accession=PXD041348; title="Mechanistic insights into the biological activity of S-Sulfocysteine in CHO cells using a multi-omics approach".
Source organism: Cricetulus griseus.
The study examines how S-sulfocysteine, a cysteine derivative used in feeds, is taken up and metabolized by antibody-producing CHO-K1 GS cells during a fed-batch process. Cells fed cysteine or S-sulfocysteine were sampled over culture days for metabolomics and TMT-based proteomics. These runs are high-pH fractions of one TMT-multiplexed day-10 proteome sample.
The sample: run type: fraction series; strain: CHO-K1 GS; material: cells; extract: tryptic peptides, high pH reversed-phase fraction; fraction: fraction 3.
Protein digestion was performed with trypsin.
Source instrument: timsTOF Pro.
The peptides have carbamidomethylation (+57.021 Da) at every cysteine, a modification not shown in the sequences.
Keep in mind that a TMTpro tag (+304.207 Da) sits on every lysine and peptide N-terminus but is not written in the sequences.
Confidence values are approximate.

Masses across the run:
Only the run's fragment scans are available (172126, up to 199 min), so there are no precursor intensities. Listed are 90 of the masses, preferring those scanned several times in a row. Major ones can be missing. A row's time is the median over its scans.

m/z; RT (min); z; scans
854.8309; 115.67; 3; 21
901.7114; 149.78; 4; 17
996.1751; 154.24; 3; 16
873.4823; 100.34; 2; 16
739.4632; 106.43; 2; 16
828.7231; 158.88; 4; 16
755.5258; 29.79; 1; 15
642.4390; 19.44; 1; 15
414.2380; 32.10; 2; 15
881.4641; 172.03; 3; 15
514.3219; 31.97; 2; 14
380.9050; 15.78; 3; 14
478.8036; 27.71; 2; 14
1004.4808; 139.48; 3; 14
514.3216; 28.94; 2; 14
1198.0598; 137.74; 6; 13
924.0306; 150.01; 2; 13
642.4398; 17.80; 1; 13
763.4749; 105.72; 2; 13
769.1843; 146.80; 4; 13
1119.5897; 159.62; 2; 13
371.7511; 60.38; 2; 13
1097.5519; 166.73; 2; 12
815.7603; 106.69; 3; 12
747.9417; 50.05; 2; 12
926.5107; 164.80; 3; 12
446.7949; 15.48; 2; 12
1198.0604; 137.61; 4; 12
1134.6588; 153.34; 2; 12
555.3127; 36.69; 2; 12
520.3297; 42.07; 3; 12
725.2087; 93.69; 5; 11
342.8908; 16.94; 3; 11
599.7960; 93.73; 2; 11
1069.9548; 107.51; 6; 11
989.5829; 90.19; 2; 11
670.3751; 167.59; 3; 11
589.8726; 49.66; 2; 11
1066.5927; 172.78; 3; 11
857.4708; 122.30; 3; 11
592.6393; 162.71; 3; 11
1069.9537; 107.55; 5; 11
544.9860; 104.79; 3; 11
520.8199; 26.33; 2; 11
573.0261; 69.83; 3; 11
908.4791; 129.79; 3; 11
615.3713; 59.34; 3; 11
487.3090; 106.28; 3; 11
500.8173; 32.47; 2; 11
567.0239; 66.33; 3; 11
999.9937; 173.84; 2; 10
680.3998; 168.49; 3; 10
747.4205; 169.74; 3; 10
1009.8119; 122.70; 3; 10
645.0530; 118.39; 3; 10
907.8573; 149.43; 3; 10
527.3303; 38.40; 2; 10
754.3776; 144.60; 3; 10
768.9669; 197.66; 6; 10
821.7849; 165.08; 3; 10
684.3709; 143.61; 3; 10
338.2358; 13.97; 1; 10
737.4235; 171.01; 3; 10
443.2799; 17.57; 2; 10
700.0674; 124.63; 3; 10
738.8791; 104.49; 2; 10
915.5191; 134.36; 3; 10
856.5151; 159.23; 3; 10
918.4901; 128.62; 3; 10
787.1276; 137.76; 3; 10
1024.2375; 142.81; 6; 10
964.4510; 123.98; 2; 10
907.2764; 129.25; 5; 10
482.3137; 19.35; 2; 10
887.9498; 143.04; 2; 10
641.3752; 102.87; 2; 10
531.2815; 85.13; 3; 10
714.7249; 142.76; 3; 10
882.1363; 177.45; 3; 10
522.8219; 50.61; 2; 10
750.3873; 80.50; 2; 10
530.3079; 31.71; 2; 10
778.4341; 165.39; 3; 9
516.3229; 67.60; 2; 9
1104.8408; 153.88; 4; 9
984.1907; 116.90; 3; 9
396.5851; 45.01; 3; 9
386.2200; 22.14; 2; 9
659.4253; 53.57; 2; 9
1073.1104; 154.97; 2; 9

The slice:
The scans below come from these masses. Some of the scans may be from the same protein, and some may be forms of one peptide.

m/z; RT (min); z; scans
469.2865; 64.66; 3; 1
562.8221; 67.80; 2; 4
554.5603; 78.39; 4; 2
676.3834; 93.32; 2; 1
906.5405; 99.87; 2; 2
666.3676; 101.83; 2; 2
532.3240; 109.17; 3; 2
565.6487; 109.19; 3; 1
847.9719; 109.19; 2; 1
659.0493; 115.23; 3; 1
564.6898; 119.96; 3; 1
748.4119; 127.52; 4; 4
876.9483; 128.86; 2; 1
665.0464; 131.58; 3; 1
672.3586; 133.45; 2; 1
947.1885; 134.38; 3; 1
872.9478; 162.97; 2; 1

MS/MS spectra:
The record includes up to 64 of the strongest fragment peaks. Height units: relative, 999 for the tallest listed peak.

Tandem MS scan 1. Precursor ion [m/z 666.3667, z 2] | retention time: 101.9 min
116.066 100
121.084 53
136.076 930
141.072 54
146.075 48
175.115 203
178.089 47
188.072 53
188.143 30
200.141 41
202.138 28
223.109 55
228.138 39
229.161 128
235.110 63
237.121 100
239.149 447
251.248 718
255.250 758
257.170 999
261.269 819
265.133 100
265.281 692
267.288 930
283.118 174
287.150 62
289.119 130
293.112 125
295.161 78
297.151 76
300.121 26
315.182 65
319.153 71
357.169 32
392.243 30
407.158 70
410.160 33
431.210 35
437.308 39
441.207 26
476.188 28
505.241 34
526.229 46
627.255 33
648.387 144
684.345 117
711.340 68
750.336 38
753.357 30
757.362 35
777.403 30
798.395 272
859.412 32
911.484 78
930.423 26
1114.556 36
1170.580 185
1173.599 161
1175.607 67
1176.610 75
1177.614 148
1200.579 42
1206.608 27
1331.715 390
Leading candidate: SYENLFVR
P(correct): 90%
Matched peaks: 136.076 (immonium Y); 392.243 (b1); 648.387 (y5); 684.345 (b3); 798.395 (b4); 911.484 (b5)

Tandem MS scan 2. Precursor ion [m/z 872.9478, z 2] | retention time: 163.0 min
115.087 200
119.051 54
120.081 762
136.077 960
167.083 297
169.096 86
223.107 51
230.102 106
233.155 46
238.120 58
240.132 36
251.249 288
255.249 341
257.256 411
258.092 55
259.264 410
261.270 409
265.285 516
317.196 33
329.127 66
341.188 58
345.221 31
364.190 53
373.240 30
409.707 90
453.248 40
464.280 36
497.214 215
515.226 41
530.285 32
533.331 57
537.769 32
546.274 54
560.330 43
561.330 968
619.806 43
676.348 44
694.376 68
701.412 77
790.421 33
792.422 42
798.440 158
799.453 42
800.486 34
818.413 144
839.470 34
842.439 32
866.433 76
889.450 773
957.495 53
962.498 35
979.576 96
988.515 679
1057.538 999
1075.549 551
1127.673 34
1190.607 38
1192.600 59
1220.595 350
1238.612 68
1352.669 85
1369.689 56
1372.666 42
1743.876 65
Leading candidate: NAAPCAVSYLLFD
P(correct): 99%
Matched peaks: 120.081 (immonium F); 136.077 (immonium Y); 169.096 (internal-AP); 240.132 (internal-AAP); 258.092 (internal-PC); 329.127 (internal-APC); 515.226 (internal-PCAVS); 533.331 (a3); 561.330 (b3); 790.421 (a5); 818.413 (b5); 889.450 (b6); 988.515 (b7); 1057.538 (b8-H2O); 1075.549 (b8); 1220.595 (b9-H2O); 1238.612 (b9)

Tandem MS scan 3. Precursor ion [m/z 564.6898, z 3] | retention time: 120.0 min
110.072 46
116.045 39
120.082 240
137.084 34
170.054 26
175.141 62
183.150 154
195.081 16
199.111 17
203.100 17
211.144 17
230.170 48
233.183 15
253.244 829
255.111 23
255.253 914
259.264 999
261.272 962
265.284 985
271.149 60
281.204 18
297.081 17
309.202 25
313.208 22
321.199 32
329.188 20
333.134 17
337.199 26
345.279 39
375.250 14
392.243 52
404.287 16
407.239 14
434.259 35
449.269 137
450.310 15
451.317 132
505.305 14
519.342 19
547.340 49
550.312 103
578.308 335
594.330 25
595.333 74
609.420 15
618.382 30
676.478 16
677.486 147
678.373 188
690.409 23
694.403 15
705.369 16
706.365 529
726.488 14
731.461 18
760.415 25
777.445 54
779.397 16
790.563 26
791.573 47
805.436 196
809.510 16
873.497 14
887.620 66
Leading candidate: SGEQVPLLLK
P(correct): 99%
Matched peaks: 392.243 (b1); 449.269 (b2); 451.317 (y1); 550.312 (a3); 578.308 (b3); 677.486 (y3); 678.373 (a4); 706.365 (b4); 790.563 (y4); 805.436 (b5); 887.620 (y5)

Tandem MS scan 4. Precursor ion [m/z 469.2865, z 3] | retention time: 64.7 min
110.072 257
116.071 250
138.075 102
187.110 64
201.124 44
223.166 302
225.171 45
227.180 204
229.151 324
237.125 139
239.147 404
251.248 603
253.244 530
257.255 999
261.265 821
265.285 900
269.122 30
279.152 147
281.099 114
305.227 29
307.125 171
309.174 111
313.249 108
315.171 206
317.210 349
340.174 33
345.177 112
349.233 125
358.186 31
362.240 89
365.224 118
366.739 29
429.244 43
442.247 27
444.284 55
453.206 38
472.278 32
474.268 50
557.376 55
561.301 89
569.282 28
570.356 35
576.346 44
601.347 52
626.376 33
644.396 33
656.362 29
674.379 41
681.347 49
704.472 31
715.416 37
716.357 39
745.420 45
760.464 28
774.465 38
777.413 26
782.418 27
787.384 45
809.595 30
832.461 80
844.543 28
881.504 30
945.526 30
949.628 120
Leading candidate: RISAISVAER
P(correct): 90%
Matched peaks: 366.739 (b4²⁺); 474.268 (y4); 557.376 (b2-NH3); 561.301 (y5); 644.396 (b3-NH3); 674.379 (y6); 745.420 (y7); 832.461 (y8); 945.526 (y9)

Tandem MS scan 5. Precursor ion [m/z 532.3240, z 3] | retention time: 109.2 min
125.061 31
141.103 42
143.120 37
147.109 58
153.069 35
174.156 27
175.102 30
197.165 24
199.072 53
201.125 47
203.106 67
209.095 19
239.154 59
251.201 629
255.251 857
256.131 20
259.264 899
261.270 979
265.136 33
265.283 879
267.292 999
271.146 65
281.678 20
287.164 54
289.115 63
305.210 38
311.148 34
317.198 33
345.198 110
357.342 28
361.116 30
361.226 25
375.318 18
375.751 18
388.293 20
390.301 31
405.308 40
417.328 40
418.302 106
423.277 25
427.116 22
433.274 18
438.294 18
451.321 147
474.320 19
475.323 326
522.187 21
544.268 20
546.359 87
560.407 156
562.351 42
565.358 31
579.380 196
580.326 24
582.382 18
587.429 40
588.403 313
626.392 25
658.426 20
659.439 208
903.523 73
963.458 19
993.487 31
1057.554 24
Leading candidate: QLLEDLQK
P(correct): 80%
Matched peaks: 281.678 (y2-NH3²⁺); 433.274 (b1); 451.321 (y1); 546.359 (b2); 562.351 (y2-NH3); 579.380 (y2); 659.439 (b3)

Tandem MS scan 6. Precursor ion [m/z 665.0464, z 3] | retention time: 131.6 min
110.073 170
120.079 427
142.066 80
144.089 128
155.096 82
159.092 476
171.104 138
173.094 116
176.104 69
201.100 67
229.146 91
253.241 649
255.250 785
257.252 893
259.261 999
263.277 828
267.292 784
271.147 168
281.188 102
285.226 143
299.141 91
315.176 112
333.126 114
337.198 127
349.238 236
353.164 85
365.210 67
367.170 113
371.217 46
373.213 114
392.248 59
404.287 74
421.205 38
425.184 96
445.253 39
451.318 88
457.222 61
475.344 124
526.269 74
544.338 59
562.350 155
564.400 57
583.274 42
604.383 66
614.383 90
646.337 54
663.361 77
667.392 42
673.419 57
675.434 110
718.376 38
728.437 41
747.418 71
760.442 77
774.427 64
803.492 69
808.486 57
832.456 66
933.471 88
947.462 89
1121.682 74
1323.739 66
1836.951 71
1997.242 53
Leading candidate: VASLQTAADAFYK
P(correct): 85%
Matched peaks: 120.079 (immonium F); 451.318 (y1); 544.338 (b3-H2O); 562.350 (b3); 614.383 (y2); 675.434 (b4); 803.492 (b5)

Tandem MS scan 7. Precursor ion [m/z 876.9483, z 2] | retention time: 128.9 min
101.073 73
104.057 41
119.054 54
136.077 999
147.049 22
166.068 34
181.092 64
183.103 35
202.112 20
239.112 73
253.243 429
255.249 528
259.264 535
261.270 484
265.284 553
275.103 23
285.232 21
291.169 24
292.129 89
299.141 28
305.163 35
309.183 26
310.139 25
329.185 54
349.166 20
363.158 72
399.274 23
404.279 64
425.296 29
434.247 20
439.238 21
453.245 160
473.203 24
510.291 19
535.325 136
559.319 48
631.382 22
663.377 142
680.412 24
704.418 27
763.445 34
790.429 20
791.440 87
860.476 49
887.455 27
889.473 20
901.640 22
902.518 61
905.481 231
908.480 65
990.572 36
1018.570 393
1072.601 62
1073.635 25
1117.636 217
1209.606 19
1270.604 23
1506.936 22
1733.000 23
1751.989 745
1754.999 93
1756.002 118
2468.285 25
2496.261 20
Leading candidate: VMQQNLVYYQY
P(correct): 99%
Matched peaks: 136.077 (immonium Y); 292.129 (y2-H2O); 310.139 (y2); 404.279 (b1); 473.203 (y3); 535.325 (b2); 663.377 (b3); 763.445 (a4); 791.440 (b4); 905.481 (b5); 990.572 (a6); 1018.570 (b6); 1117.636 (b7)

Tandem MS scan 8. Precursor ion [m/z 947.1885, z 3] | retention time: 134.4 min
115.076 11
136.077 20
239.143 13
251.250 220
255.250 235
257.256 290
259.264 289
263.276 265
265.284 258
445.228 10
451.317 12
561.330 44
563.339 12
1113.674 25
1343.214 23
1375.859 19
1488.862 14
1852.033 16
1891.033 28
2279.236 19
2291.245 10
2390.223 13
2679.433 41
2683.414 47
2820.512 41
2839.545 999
Leading candidate: NAAPCAVSYLLFDKDDK
P(correct): 90%
Matched peaks: 136.077 (immonium Y); 451.317 (y1); 561.330 (b3); 1113.674 (y4); 1488.862 (y7); 1852.033 (y10); 2279.236 (y14); 2839.545 (prec)

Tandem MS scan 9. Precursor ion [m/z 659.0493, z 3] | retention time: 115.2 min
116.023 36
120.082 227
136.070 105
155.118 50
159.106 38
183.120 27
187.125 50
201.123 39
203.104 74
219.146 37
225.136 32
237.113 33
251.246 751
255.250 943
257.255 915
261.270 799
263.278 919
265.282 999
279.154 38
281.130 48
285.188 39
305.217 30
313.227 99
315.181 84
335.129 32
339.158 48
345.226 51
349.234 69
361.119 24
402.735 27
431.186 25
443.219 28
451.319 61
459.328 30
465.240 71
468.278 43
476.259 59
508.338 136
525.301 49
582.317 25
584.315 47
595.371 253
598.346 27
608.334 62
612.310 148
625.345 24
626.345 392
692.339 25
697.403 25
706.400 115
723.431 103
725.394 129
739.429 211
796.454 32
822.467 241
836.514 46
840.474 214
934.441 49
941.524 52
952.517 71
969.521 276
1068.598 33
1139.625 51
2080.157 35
Leading candidate: YGTITEVALQSGK
P(correct): 99%
Matched peaks: 451.319 (y1); 468.278 (b1); 508.338 (y2); 525.301 (b2); 595.371 (y3); 598.346 (a3); 608.334 (b3-H2O); 626.345 (b3); 706.400 (y4-NH3); 723.431 (y4); 739.429 (b4); 822.467 (b5-H2O); 836.514 (y5); 840.474 (b5); 941.524 (a6); 969.521 (b6); 1068.598 (b7); 1139.625 (b8)

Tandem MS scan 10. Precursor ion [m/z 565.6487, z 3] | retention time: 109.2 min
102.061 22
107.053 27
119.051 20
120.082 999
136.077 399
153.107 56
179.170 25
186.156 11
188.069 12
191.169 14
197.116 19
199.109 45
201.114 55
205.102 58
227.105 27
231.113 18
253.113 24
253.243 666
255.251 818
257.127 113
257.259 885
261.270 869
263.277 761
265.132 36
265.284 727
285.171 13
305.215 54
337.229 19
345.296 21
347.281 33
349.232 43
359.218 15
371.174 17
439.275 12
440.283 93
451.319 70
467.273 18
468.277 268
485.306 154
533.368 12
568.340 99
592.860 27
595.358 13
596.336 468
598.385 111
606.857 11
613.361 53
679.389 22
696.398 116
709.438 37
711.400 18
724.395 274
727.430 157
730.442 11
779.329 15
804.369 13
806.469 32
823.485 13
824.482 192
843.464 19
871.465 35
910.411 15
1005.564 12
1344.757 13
Leading candidate: YQQFPEFK
P(correct): 99%
Matched peaks: 120.082 (immonium F); 136.077 (immonium Y); 305.215 (tag ion); 440.283 (a1); 451.319 (y1); 468.277 (b1); 568.340 (a2); 596.336 (b2); 598.385 (y2); 696.398 (a3); 724.395 (b3); 727.430 (y3); 806.469 (y4-H2O); 824.482 (y4); 843.464 (a4); 871.465 (b4)

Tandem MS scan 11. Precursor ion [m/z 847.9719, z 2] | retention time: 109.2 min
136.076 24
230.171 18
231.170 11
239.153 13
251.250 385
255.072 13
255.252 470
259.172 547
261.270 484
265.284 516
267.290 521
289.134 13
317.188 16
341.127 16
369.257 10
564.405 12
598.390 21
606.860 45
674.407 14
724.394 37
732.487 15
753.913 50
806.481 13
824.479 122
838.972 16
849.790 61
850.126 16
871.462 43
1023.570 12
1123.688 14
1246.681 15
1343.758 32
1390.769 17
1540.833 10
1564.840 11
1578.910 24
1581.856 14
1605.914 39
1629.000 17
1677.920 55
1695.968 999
Same neutral mass as scan 10, in a different charge state and at about the same time. The peaks in common include that scan's b3, b4, y2 and y4.
Leading candidate: YQQFPEFK
P(correct): 90%
Matched peaks: 136.076 (immonium Y); 598.390 (y2); 724.394 (b3); 806.481 (y4-H2O); 824.479 (y4); 838.972 (prec-H2O²⁺); 871.462 (b4)

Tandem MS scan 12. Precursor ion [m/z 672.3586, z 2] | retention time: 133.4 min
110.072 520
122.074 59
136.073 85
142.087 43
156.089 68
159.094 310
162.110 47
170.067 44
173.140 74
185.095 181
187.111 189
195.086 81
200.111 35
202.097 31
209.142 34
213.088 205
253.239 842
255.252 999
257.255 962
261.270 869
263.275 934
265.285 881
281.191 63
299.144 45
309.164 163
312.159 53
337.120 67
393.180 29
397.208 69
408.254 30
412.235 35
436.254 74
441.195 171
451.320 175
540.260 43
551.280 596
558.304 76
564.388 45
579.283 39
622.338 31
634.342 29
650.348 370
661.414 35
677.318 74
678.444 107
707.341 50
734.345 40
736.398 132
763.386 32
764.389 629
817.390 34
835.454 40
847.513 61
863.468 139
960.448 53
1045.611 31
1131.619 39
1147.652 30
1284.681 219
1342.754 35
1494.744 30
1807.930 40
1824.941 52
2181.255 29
Leading candidate: no confident match

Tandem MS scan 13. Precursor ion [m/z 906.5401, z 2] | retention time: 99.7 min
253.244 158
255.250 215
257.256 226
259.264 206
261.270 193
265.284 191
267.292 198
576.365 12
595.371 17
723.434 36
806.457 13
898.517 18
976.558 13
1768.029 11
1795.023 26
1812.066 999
Compared with scan 9, the neutral mass is about 163.06 Da lighter. Shared peaks include that scan's y3 and y4. Moved by the same mass: scan 9's b4 to 576.365 (b3 here), b6 to 806.457 (b5 here), b8 to 976.558 (b7 here).
Leading candidate: GTITEVALQSGK
P(correct): 90%
Matched peaks: 576.365 (b3); 595.371 (y3); 723.434 (y4); 806.457 (b5); 976.558 (b7); 1812.066 (prec)

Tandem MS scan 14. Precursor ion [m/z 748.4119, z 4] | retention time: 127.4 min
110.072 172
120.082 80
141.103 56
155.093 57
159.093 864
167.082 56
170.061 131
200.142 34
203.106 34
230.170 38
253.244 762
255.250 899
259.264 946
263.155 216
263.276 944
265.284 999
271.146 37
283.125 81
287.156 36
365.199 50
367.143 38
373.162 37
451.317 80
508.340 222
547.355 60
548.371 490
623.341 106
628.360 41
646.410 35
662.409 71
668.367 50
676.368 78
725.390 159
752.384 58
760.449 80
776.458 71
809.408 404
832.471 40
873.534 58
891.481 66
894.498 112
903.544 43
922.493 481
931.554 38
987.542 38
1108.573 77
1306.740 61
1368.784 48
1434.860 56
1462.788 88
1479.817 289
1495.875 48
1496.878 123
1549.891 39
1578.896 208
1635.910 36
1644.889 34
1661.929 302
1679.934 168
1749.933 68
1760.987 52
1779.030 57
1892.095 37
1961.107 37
Leading candidate: ELVNLINNHQVTVISGETGCGK
P(correct): 99%
Matched peaks: 110.072 (immonium H); 451.317 (y1); 508.340 (y2); 646.410 (b3); 668.367 (y3); 725.390 (y4); 760.449 (b4); 809.408 (y5-NH3); 873.534 (b5); 1462.788 (b10-NH3); 1479.817 (b10); 1578.896 (b11); 1661.929 (b12-H2O); 1679.934 (b12); 1760.987 (b13-H2O); 1779.030 (b13); 1892.095 (b14); 1961.107 (b15-H2O)
Looks chimeric with: GFNEGLWEIDNNPK/3 at m/z 747.74, with 548.371 (y2); 623.341 (b3); 662.409 (y3); 752.384 (b4); 776.458 (y4); 891.481 (y5); 922.493 (b6); 1108.573 (b7)

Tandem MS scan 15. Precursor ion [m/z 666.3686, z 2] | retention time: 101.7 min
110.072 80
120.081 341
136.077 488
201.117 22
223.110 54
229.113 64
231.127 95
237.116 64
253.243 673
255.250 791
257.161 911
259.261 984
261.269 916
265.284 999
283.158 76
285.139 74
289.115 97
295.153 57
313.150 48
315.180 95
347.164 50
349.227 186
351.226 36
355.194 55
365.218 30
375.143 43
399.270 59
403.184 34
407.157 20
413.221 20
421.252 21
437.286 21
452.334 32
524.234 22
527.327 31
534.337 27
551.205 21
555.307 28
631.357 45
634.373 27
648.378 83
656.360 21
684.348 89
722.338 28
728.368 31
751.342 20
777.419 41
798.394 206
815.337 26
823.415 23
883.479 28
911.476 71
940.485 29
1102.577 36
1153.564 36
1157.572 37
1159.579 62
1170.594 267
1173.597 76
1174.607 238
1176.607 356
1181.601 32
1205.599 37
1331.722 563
The same precursor as scan 1 and at about the same time. Shared peaks include that scan's b3, b4, b5 and y5.
Leading candidate: SYENLFVR
P(correct): 99%
Matched peaks: 120.081 (immonium F); 136.077 (immonium Y); 257.161 (y2-NH3); 407.157 (internal-YEN); 421.252 (y3); 534.337 (y4); 555.307 (b2); 631.357 (y5-NH3); 648.378 (y5); 656.360 (a3); 684.348 (b3); 777.419 (y6); 798.394 (b4); 883.479 (a5); 911.476 (b5); 940.485 (y7); 1331.722 (prec)

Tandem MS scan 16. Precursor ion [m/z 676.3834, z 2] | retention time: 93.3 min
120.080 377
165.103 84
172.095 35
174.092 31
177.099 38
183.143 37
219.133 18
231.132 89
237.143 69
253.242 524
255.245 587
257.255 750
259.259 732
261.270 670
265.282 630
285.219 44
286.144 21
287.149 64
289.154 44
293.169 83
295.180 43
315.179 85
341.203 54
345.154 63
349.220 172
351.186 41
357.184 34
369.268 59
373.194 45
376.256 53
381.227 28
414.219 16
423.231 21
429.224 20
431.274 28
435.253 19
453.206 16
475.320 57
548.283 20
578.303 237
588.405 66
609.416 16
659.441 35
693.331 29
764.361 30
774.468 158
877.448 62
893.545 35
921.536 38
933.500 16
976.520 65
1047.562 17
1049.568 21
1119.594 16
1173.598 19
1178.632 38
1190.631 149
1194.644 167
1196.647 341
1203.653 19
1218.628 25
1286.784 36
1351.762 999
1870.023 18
Leading candidate: AVLADFQQR
P(correct): 90%
Matched peaks: 120.080 (immonium F); 475.320 (b2); 578.303 (y4); 588.405 (b3); 659.441 (b4); 693.331 (y5); 764.361 (y6); 774.468 (b5); 877.448 (y7); 893.545 (a6); 921.536 (b6); 976.520 (y8); 1351.762 (prec)

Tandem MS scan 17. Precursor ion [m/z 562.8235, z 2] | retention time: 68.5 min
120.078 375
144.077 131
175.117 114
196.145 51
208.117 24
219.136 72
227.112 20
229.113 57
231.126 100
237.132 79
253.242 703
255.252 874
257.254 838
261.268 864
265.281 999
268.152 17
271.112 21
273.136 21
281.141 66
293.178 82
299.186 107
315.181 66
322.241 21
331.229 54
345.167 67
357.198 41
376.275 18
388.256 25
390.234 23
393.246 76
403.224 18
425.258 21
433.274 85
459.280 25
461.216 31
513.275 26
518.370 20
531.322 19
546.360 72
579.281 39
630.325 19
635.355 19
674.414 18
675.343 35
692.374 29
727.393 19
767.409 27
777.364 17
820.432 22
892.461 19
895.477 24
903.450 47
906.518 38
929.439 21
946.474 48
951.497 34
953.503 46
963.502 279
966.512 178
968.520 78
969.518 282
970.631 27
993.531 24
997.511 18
Leading candidate: QLAGFER
P(correct): 90%
Matched peaks: 120.078 (immonium F); 175.117 (y1); 281.141 (y5-H2O²⁺); 433.274 (b1); 518.370 (a2); 546.360 (b2); 579.281 (y5); 674.414 (b4); 675.343 (y6-NH3); 692.374 (y6)

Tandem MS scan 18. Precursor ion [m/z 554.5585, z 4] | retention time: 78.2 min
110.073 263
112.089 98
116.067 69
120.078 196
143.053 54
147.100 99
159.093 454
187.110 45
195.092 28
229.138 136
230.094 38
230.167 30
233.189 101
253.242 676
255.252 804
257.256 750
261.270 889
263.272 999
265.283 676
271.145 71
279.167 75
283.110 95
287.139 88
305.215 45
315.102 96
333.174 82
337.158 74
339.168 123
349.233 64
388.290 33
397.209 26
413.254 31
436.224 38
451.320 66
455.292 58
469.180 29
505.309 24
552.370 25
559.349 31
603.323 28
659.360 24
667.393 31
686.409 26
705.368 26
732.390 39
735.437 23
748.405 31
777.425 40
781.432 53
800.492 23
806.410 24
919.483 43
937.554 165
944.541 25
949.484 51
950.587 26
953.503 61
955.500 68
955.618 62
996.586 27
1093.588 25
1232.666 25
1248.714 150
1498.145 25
Leading candidate: IERPHPVDWNDTK
P(correct): 90%
Matched peaks: 110.073 (immonium H); 159.093 (immonium W); 305.215 (tag ion); 451.320 (y1); 552.370 (y2); 667.393 (y3); 686.409 (b3-NH3); 781.432 (y4); 800.492 (b4); 937.554 (b5); 1248.714 (b8)

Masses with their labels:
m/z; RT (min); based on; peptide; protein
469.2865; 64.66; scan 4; RISAISVAER; Dhx36
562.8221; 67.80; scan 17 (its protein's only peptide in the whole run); QLAGFER; Gamma-aminobutyric acid receptor subunit alpha-5-like protein (A0A061IHX6) (rests on one peptide)
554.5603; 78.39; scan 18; IERPHPVDWNDTK; Dhx36
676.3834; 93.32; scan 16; AVLADFQQR; Crtap
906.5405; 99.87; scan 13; GTITEVALQSGK; Cytochrome c oxidase assembly protein 15 (G3IBW2)
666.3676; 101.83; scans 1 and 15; SYENLFVR; Crtap
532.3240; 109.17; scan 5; QLLEDLQK (uncertain); Dhx36, if the peptide is right
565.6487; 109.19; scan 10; YQQFPEFK; Cytochrome c oxidase assembly protein 15 (G3IBW2)
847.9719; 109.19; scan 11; YQQFPEFK; Cytochrome c oxidase assembly protein 15 (G3IBW2)
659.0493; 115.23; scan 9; YGTITEVALQSGK; Cytochrome c oxidase assembly protein 15 (G3IBW2)
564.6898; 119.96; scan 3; SGEQVPLLLK; Vps16
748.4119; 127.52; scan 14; ELVNLINNHQVTVISGETGCGK; Dhx36
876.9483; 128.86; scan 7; VMQQNLVYYQY; Crtap
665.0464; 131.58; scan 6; VASLQTAADAFYK; Vps16
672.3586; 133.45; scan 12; no label; -
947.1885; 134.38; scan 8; NAAPCAVSYLLFDKDDK; Crtap
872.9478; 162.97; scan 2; NAAPCAVSYLLFD; Crtap

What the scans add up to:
- Scans 1, 2, 7, 8, 15 and 16: 5 peptides of Cartilage-associated protein (Crtap, A0A9J7FY62). These scans cover residues 209-217, 277-284 and 385-412 of its 473 residues.
- Scans 3 and 6: 2 peptides of Vacuolar protein sorting-associated protein 16 homolog (Vps16, G3H445). These scans cover residues 545-554 and 648-660 of its 839 residues.
- Scans 4, 14 and 18: 3 peptides of ATP-dependent DNA/RNA helicase DHX36 (Dhx36, A0A8C2M474). These scans cover residues 211-232, 262-271 and 957-969 of its 1004 residues. Scan 5 may belong here too.
- Scans 9, 10, 11 and 13: 3 peptides of Cytochrome c oxidase assembly protein 15 (LOC100751499, G3IBW2). These scans cover residues 46-58 and 127-134 of its 413 residues.